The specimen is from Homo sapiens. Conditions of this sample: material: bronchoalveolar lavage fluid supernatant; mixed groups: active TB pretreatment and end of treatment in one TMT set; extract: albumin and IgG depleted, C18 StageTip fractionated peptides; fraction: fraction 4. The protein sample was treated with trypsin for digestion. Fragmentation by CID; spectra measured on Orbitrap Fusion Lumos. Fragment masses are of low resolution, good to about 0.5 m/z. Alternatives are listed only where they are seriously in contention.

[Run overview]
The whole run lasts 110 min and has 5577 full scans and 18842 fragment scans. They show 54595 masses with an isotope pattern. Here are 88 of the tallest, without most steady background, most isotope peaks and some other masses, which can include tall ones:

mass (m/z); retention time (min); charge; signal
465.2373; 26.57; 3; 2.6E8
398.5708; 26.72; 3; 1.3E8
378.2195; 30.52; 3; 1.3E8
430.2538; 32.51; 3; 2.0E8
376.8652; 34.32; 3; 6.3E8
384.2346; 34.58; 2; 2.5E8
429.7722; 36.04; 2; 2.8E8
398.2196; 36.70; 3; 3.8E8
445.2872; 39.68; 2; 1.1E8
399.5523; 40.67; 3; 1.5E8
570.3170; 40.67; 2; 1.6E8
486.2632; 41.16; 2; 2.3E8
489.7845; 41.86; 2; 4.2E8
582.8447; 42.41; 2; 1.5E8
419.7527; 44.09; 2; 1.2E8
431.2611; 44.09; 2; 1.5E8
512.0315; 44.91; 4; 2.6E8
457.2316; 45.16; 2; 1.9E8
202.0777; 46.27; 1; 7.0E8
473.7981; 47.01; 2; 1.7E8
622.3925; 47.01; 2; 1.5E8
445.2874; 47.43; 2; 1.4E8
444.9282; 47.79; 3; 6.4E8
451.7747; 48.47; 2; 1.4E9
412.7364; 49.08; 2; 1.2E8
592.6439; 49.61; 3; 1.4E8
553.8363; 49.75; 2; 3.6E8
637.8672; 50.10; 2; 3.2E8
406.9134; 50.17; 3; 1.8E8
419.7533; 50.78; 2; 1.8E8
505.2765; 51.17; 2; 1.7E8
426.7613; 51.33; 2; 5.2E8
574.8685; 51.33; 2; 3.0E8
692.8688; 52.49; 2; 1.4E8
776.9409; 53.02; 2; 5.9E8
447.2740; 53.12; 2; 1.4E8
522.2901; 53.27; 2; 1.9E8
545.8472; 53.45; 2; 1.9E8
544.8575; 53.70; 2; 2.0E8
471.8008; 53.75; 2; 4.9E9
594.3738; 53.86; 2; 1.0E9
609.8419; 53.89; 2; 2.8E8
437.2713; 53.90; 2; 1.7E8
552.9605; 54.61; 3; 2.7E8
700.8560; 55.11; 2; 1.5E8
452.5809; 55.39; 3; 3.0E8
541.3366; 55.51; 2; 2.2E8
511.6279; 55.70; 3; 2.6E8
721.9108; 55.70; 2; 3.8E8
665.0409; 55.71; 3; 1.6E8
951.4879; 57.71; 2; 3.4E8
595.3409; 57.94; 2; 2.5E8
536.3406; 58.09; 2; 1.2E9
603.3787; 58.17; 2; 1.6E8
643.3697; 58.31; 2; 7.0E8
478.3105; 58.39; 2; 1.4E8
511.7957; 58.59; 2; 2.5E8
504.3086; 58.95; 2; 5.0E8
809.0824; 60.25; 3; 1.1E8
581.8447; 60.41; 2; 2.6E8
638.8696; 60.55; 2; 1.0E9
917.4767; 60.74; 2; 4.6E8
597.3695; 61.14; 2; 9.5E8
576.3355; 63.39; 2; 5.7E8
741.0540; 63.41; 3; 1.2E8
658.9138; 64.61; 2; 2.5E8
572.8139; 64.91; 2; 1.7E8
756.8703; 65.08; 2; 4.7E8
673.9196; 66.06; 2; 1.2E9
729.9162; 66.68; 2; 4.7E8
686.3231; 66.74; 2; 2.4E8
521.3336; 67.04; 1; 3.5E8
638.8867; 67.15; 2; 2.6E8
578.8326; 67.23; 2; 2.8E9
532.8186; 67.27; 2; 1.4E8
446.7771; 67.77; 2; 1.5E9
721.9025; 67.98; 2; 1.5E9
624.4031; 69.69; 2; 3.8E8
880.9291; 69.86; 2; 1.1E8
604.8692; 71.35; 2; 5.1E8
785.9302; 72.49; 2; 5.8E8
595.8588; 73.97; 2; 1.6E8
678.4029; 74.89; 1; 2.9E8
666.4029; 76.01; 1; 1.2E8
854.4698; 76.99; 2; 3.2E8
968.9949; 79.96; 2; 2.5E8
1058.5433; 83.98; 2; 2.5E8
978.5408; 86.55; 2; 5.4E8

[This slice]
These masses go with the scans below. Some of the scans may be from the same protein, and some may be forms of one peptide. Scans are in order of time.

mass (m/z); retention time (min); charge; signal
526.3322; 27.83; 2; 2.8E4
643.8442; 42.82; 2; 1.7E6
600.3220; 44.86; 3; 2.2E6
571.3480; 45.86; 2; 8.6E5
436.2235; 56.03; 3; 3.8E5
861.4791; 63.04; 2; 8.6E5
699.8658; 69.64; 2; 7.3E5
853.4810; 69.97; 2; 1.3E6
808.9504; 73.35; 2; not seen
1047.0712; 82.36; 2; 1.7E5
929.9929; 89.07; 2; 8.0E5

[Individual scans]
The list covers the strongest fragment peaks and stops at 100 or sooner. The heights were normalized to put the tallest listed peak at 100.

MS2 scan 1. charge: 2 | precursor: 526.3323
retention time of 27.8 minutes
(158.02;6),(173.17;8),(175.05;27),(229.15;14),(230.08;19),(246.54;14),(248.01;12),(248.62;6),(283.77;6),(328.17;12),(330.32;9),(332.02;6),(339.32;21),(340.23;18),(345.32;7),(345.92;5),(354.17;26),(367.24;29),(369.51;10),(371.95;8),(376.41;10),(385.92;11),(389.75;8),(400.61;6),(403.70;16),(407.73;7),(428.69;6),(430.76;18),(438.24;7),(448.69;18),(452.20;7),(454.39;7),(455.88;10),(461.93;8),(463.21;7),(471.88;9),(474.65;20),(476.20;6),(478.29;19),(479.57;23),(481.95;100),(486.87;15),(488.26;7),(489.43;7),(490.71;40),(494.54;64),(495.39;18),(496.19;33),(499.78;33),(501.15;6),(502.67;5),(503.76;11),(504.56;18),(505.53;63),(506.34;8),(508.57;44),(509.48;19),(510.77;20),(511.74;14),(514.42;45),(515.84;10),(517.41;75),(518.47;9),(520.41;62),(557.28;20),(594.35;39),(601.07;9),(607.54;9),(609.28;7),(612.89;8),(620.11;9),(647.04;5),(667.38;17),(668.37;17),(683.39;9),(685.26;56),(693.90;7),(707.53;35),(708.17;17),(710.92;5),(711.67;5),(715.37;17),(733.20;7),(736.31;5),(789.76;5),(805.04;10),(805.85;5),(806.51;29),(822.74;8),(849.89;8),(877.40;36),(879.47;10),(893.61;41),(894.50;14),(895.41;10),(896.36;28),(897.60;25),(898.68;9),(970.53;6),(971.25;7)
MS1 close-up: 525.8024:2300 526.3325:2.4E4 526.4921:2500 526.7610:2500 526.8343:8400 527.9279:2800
Matched peaks:
y1: 175.05
y3: 345.32
y5: 557.28
y6: 685.26
b1: 367.24
b3: 594.35
b4: 707.53
b5: 806.51
b6: 877.40
y1-NH3: 158.02
y3-NH3: 328.17
y6-NH3: 668.37
b2-NH3: 478.29
a1: 339.32
prec-H2O^2: 517.41
Rank 1: [TMT6plex]-HQVIVAR
Conf.: secure, 99%

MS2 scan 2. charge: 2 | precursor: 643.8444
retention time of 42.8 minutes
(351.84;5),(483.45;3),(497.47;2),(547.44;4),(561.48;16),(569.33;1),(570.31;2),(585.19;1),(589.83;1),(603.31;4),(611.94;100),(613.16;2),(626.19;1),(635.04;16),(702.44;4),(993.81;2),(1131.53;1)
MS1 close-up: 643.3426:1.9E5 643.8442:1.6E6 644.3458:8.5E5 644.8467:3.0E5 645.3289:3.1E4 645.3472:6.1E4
Matched peaks:
b2: 702.44
b5^2: 497.47
b6^2: 561.48
prec-H2O^2: 635.04
Rank 1: [TMT6plex]-K[TMT6plex]DSGFQM[Oxidation]
Conf.: secure, 98%

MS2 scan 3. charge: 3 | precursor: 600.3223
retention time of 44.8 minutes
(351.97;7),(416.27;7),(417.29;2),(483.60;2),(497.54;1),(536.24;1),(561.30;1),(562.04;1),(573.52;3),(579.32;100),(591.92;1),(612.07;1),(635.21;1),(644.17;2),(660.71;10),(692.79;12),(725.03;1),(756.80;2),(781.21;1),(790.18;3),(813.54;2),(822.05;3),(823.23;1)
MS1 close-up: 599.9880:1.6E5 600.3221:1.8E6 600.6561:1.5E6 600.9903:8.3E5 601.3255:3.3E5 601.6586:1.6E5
Matched peaks:
y3: 416.27
b2^2: 351.97
b8^2: 692.79
b9^2: 756.80
y3 iso1: 417.29
Rank 1: [TMT6plex]-K[TMT6plex]DSGFQM[Oxidation]N[Deamidated]QLR
Conf.: uncertain, 50%
Could also be: [TMT6plex]-K[TMT6plex]DSGFQM[Oxidation]NQ[Deamidated]LR (outside chance, 5%); something else (uncertain, 45%)

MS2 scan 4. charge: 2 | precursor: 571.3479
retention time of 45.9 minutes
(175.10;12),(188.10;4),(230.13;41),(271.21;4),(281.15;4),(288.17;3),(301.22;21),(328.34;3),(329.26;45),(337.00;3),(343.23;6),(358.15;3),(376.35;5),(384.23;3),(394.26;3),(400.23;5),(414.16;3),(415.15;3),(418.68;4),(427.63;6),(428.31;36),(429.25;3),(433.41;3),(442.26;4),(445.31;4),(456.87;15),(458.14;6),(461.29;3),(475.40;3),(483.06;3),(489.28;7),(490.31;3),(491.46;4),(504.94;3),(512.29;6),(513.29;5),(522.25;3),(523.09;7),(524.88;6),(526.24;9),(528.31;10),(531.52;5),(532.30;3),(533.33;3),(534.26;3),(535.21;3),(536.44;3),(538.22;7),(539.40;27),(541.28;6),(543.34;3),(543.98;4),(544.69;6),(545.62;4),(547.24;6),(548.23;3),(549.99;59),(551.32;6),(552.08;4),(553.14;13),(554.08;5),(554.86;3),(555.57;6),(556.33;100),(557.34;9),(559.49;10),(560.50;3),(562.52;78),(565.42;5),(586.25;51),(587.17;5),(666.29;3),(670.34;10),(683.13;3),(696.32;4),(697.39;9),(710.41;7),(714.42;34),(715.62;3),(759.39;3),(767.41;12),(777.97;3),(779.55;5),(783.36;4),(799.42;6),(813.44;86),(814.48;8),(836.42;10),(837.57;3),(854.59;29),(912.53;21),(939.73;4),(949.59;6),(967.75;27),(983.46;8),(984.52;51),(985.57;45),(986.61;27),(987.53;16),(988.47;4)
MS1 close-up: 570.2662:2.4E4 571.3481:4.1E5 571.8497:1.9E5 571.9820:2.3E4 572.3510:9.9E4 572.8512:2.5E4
Matched peaks:
y1: 175.10
y2: 288.17
y5: 489.28
y6: 586.25
y7: 714.42
y8: 813.44
b1: 329.26
b2: 428.31
b3: 556.33
b5: 710.41
b6: 767.41
b7: 854.59
y2-NH3: 271.21
y7-NH3: 697.39
b3-NH3: 539.40
b7-H2O: 836.42
b8-H2O: 949.59
a1: 301.22
a2: 400.23
a3: 528.31
prec-H2O^2: 562.52
b2 iso1: 429.25
b3 iso1: 557.34
y6 iso1: 587.17
y8 iso1: 814.48
b7-H2O iso1: 837.57
Rank 1: [TMT6plex]-VVQPGGSLR
Conf.: secure, 99%

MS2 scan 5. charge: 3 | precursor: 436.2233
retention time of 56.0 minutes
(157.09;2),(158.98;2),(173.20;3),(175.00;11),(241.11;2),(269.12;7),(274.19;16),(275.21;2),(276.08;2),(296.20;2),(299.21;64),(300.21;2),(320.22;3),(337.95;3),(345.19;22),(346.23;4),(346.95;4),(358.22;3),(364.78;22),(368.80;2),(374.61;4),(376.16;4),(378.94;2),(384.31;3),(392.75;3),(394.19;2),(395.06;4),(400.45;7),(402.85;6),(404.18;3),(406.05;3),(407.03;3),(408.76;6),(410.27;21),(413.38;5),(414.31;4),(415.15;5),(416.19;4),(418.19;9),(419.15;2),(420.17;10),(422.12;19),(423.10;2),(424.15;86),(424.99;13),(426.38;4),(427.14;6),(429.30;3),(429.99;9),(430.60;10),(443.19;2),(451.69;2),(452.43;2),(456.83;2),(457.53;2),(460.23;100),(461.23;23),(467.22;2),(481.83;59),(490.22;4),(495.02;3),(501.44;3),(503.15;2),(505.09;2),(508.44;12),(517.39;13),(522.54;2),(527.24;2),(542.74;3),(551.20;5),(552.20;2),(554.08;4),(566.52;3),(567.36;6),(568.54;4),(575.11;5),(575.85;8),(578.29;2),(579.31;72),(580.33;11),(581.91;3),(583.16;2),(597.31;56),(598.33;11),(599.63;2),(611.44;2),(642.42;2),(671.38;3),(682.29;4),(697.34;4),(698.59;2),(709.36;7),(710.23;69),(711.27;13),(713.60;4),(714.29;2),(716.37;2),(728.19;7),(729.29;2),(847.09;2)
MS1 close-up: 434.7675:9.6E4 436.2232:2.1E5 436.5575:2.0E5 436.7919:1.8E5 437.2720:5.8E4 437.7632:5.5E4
Matched peaks:
y1: 175.00
y2: 274.19
y3: 460.23
y4: 597.31
y4^2: 299.21
y5^2: 364.78
y7^2: 481.83
b1: 345.19
b3: 579.31
b4: 710.23
b5^2: 424.15
b6^2: 517.39
b2-H2O: 490.22
b6-H2O^2 or b2: 508.44
prec-H2O^3: 430.60
y3 iso1: 461.23
b3 iso1: 580.33
y4 iso1: 598.33
b4 iso1: 711.27
Rank 1: [TMT6plex]-DYAMHWVR
Conf.: secure, 99%

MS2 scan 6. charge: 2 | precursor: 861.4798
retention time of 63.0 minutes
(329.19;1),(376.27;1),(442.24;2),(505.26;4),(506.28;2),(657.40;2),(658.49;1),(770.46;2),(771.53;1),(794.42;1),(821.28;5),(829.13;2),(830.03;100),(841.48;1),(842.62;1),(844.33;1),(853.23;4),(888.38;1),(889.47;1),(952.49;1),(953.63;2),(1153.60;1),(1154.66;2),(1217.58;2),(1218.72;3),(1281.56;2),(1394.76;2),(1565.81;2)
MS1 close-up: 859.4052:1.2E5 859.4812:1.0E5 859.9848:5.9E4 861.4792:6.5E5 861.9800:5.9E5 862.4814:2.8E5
Matched peaks:
y1: 376.27
y2: 505.26
b1: 329.19
b2: 442.24
b4: 657.40
b5: 770.46
b6: 841.48
b9: 1217.58
prec-NH3^2: 853.23
y2 iso1: 506.28
Rank 1: [TMT6plex]-VISQIAM[Oxidation]NDEK[TMT6plex]
Conf.: probable, 90%

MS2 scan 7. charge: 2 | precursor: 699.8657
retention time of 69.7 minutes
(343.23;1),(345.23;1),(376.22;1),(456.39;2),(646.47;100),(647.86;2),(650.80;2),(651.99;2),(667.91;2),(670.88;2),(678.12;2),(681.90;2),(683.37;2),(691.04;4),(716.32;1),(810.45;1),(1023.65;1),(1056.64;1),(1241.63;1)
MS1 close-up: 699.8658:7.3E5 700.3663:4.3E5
Matched peaks: none
Rank 1: unknown

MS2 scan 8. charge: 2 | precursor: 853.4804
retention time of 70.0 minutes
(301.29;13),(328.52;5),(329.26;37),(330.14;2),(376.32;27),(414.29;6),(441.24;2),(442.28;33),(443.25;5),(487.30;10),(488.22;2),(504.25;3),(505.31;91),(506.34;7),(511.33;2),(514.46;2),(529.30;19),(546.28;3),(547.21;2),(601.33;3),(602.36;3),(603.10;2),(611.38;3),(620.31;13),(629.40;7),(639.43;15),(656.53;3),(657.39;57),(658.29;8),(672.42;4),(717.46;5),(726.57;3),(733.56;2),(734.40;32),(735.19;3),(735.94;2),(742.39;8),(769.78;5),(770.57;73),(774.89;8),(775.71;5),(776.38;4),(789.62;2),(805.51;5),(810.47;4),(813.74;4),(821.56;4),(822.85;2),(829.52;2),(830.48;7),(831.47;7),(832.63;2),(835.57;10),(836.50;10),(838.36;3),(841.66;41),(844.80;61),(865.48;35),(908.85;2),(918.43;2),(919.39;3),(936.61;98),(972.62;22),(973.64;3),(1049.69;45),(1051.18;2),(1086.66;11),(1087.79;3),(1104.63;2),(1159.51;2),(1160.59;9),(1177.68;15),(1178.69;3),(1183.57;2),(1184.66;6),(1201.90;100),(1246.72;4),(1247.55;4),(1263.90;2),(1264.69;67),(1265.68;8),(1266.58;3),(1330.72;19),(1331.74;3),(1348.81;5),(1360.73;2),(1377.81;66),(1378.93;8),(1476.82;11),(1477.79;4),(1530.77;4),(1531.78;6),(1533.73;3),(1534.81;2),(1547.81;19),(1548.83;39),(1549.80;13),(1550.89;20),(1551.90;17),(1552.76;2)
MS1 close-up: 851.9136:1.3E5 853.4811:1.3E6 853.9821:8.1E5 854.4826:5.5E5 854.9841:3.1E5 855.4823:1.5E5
Compared with scan 6, this peptide measures about 16.00 Da lighter. Recurring here: that scan's b1, b2, b4, b5, b6, y1 and y2.
Matched peaks:
y1: 376.32
y2: 505.31
y3: 620.31
y4: 734.40
y5: 865.48
y6: 936.61
y7: 1049.69
y8: 1177.68
y9: 1264.69
y10: 1377.81
b1: 329.26
b2: 442.28
b3: 529.30
b4: 657.39
b5: 770.57
b6: 841.66
b7: 972.62
b8: 1086.66
b10: 1330.72
y2-H2O: 487.30
y4-NH3: 717.46
y6-H2O: 918.43
y6-NH3: 919.39
y8-NH3: 1160.59
y9-H2O: 1246.72
y10-NH3: 1360.73
b3-H2O: 511.33
b4-H2O: 639.43
b9-NH3: 1184.66
a1: 301.29
a2: 414.29
a4: 629.40
prec-H2O^2: 844.80
b2 iso1: 443.25
y2-H2O iso1: 488.22
y2 iso1: 506.34
b4 iso1: 658.29
b7 iso1: 973.64
b8 iso1: 1087.79
y8 iso1: 1178.69
y9 iso1: 1265.68
b10 iso1: 1331.74
y10 iso1: 1378.93
Rank 1: [TMT6plex]-VISQIAMNDEK[TMT6plex]
Conf.: secure, 99%

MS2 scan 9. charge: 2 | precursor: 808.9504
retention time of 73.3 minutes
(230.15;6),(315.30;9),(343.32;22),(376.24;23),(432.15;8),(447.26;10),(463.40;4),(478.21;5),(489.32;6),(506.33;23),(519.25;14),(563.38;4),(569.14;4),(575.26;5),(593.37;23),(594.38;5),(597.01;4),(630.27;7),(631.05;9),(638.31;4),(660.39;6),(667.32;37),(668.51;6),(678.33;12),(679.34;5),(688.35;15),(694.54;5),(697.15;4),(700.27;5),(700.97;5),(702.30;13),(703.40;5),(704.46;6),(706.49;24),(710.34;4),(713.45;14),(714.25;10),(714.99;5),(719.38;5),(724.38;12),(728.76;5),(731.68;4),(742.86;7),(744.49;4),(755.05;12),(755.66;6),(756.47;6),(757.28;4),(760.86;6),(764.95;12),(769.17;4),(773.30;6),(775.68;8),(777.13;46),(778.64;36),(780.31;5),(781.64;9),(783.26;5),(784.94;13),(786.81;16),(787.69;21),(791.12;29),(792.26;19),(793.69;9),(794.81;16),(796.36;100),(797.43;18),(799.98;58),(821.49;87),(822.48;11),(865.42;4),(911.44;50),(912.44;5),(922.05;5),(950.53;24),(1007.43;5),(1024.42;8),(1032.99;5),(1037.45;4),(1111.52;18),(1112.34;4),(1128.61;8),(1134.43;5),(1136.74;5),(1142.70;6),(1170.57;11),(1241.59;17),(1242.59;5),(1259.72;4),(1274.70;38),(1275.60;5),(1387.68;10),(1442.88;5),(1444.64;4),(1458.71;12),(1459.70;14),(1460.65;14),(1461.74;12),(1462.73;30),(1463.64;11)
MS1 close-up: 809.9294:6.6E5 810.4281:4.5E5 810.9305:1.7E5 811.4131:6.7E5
Matched peaks:
y1: 376.24
y2: 447.26
y4: 667.32
y5: 796.36
y6: 911.44
y7: 1024.42
y8: 1111.52
y9: 1274.70
b1: 343.32
b2: 506.33
b3: 593.37
b4: 706.49
b5: 821.49
b6: 950.53
b8: 1170.57
b9: 1241.59
b3-H2O: 575.26
b4-H2O: 688.35
a1: 315.30
prec-H2O^2: 799.98
b3 iso1: 594.38
y4 iso1: 668.51
y5 iso1: 797.43
b5 iso1: 822.48
y6 iso1: 912.44
y8 iso1: 1112.34
b9 iso1: 1242.59
y9 iso1: 1275.60
Rank 1: [TMT6plex]-IYSLN[Deamidated]EGYAK[TMT6plex]
Conf.: secure, 99%

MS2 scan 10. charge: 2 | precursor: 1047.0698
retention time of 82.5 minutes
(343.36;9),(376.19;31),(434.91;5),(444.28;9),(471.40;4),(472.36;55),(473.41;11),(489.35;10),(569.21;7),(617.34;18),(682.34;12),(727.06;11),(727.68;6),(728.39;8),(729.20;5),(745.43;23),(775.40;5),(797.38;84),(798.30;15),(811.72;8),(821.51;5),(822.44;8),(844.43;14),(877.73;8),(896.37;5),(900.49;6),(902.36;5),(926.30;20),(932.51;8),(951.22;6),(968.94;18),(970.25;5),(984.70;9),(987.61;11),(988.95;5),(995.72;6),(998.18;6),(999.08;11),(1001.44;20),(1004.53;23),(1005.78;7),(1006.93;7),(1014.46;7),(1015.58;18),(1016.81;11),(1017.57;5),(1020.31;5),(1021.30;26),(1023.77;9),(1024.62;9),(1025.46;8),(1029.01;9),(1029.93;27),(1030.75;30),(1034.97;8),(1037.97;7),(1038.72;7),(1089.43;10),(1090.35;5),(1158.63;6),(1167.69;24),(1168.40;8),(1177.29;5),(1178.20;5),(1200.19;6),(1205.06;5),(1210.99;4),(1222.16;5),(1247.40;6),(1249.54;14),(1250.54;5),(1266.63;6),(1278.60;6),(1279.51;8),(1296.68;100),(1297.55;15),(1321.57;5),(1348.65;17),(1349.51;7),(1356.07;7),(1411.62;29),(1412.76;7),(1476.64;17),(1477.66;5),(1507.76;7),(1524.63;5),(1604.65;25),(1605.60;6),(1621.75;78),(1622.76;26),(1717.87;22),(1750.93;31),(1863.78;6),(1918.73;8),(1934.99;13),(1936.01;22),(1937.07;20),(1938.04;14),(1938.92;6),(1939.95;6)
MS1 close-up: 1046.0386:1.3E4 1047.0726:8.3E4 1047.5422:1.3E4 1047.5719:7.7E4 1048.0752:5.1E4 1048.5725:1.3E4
Matched peaks:
y1: 376.19
y2: 489.35
y3: 617.34
y4: 745.43
y5: 844.43
y6: 1004.53
y7: 1167.69
y8: 1296.68
y9: 1411.62
y10: 1524.63
y11: 1621.75
y12: 1750.93
b1: 343.36
b2: 472.36
b3: 569.21
b4: 682.34
b5: 797.38
b6: 926.30
b7: 1089.43
b8: 1249.54
b9: 1348.65
b10: 1476.64
b11: 1604.65
b12: 1717.87
y4-NH3: 728.39
y8-H2O: 1278.60
y8-NH3: 1279.51
y10-NH3: 1507.76
a2: 444.28
prec-H2O^2: 1037.97
b2 iso1: 473.41
y4-NH3 iso1: 729.20
b5 iso1: 798.30
b7 iso1: 1090.35
b8 iso1: 1250.54
y8 iso1: 1297.55
b9 iso1: 1349.51
y9 iso1: 1412.76
b10 iso1: 1477.66
b11 iso1: 1605.60
y11 iso1: 1622.76
Rank 1: [TMT6plex]-IEPIDEYC[Carbamidomethyl]VQQLK[TMT6plex]
Conf.: secure, 99%

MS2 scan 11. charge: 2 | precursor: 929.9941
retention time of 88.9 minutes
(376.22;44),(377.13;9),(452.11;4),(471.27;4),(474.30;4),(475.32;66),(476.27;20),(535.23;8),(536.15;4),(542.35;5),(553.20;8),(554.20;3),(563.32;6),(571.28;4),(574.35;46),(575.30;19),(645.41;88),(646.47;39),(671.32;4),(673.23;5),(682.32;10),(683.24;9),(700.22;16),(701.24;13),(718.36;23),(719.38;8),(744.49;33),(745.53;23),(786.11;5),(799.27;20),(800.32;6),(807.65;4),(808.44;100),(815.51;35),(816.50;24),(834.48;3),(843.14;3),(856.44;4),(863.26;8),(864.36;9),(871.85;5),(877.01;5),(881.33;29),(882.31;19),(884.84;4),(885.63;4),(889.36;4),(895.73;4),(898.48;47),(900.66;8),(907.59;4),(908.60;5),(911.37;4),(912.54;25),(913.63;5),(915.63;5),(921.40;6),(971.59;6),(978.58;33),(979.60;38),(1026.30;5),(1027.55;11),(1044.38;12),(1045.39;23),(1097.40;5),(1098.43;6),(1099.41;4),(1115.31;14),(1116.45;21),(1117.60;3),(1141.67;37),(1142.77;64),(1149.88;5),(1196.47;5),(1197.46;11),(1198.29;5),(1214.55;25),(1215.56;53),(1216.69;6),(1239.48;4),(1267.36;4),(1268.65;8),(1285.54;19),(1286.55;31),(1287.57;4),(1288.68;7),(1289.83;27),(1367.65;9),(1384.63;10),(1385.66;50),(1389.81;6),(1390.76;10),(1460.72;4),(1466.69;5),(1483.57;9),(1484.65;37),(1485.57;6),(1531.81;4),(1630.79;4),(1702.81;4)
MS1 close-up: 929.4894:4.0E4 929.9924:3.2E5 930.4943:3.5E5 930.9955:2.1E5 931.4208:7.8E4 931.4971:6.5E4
Matched peaks:
y1: 376.22
y2: 475.32
y3: 574.35
y4: 645.41
y5: 744.49
y6: 815.51
y7: 978.58
y8: 1141.67
y9: 1288.68
y10: 1389.81
y12^2: 808.44
b6: 718.36
b7: 881.33
b8: 1044.38
b9: 1115.31
b10: 1214.55
b11: 1285.54
b12: 1384.63
b13: 1483.57
b4-H2O: 452.11
b5-H2O: 553.20
b6-H2O: 700.22
b7-H2O: 863.26
b7-NH3: 864.36
b8-H2O: 1026.30
b9-H2O: 1097.40
b9-NH3: 1098.43
b10-H2O: 1196.47
b10-NH3: 1197.46
b11-NH3: 1268.65
b12-NH3: 1367.65
b13-NH3: 1466.69
y1 iso1: 377.13
y2 iso1: 476.27
y3 iso1: 575.30
y4 iso1: 646.47
b6 iso1: 719.38
b7 iso1: 882.31
b9-NH3 iso1: 1099.41
b10-NH3 iso1: 1198.29
Rank 1: EDPQTFYYAVAVVK[TMT6plex]
Conf.: secure, 99%

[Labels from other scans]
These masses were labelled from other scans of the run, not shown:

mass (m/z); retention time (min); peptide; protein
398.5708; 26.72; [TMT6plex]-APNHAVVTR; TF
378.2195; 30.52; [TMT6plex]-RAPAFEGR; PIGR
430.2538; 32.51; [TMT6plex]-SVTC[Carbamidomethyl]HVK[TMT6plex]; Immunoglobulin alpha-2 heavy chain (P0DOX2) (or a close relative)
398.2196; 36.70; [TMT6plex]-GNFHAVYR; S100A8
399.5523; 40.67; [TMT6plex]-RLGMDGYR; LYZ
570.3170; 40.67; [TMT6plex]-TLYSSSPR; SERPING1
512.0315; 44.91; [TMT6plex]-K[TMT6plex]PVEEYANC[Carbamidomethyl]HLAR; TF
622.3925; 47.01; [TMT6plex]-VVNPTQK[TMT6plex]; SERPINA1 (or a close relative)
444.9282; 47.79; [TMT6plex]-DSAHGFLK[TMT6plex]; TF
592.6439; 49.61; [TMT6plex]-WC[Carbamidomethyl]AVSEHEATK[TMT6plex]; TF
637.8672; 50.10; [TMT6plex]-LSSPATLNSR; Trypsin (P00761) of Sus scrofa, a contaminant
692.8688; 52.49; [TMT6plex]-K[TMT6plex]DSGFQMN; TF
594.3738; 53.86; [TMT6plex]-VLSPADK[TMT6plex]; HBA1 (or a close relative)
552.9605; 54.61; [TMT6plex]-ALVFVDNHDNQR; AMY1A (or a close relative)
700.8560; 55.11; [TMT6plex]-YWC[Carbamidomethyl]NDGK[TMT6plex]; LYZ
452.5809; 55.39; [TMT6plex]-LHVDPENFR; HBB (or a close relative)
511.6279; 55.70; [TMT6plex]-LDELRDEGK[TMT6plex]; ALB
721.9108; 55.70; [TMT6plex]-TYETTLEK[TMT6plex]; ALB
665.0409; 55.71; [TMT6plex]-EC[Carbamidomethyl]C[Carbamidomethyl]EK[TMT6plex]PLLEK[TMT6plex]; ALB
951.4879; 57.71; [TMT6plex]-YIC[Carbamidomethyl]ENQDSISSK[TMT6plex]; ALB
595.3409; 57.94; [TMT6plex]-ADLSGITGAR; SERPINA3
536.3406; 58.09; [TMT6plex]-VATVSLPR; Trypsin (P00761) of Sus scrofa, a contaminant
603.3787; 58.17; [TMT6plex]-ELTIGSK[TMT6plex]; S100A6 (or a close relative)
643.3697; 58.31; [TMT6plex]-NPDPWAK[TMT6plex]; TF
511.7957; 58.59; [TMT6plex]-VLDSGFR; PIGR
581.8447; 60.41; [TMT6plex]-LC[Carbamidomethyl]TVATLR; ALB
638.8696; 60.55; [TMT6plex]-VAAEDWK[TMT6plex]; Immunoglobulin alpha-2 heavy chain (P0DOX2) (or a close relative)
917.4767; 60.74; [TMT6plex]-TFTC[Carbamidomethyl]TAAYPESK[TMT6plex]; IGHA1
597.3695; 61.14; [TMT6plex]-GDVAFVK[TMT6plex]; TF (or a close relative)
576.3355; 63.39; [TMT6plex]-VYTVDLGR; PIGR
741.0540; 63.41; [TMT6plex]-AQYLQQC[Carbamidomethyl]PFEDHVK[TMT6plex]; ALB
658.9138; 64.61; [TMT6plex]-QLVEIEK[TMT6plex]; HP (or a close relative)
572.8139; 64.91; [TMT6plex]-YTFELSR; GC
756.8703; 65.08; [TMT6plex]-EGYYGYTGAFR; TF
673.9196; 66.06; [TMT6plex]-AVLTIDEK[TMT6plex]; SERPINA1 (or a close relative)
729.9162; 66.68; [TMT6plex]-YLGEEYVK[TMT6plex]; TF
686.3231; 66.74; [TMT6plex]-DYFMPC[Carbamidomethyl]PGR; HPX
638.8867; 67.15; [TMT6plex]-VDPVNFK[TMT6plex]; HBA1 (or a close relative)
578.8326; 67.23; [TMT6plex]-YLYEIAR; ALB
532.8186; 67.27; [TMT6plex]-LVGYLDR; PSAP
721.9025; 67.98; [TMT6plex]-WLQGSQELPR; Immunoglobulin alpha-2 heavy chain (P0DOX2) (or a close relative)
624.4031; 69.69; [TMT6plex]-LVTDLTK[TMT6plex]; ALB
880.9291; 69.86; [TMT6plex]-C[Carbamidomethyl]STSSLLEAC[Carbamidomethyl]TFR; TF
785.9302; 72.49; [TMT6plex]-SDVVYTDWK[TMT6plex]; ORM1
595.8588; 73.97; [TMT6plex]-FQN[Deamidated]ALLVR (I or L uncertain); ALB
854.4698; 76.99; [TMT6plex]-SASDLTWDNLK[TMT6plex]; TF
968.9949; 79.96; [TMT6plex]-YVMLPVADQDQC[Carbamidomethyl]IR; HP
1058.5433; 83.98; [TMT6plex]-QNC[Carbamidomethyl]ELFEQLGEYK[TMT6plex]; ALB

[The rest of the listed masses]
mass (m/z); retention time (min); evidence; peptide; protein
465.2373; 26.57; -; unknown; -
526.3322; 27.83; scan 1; [TMT6plex]-HQVIVAR; CAPN2
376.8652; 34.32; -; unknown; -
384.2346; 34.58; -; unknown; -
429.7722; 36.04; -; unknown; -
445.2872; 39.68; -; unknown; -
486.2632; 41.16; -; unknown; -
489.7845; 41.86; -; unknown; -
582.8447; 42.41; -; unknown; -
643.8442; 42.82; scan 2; [TMT6plex]-K[TMT6plex]DSGFQM[Oxidation]; TF
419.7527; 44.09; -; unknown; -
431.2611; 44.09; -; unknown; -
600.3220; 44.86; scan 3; [TMT6plex]-K[TMT6plex]DSGFQM[Oxidation]N[Deamidated]QLR (uncertain); TF, if the peptide is right
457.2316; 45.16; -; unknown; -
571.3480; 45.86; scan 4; [TMT6plex]-VVQPGGSLR; IGHV3-43D (or a close relative)
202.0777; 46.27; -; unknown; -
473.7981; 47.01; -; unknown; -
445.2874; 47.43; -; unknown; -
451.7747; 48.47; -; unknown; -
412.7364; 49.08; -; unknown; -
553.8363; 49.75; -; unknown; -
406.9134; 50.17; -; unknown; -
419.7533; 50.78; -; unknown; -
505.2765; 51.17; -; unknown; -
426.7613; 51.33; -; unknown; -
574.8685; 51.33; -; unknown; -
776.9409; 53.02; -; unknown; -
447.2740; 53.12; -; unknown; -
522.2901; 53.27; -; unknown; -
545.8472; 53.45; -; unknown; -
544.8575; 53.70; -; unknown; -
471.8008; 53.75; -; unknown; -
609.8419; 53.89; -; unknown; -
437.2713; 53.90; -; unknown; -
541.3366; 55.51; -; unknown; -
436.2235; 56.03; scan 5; [TMT6plex]-DYAMHWVR; IGHV3-43D (or a close relative)
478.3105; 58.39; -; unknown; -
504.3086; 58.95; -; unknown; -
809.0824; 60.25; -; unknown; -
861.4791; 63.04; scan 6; [TMT6plex]-VISQIAM[Oxidation]NDEK[TMT6plex]; SLC34A2
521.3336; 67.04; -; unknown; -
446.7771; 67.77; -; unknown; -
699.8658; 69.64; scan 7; unknown; -
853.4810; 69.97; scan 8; [TMT6plex]-VISQIAMNDEK[TMT6plex]; SLC34A2
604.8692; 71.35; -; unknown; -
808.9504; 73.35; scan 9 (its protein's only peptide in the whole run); [TMT6plex]-IYSLN[Deamidated]EGYAK[TMT6plex]; FBP2 (rests on one peptide)
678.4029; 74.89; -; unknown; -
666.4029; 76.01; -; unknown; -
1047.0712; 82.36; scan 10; [TMT6plex]-IEPIDEYC[Carbamidomethyl]VQQLK[TMT6plex]; HSP90AA1 (or a close relative)
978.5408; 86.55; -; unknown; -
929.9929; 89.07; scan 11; EDPQTFYYAVAVVK[TMT6plex]; TF

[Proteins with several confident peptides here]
- Scans 2 and 11: 2 peptides of Serotransferrin (TF, P02787). These scans cover residues 108-128 of its 698 residues. Scan 3 may belong here too.
- Scans 4 and 5: 2 peptides of Immunoglobulin heavy variable 3-43D (IGHV3-43D, P0DP04). These scans cover residues 30-38 and 50-57 of its 118 residues. Each could also come from a close relative.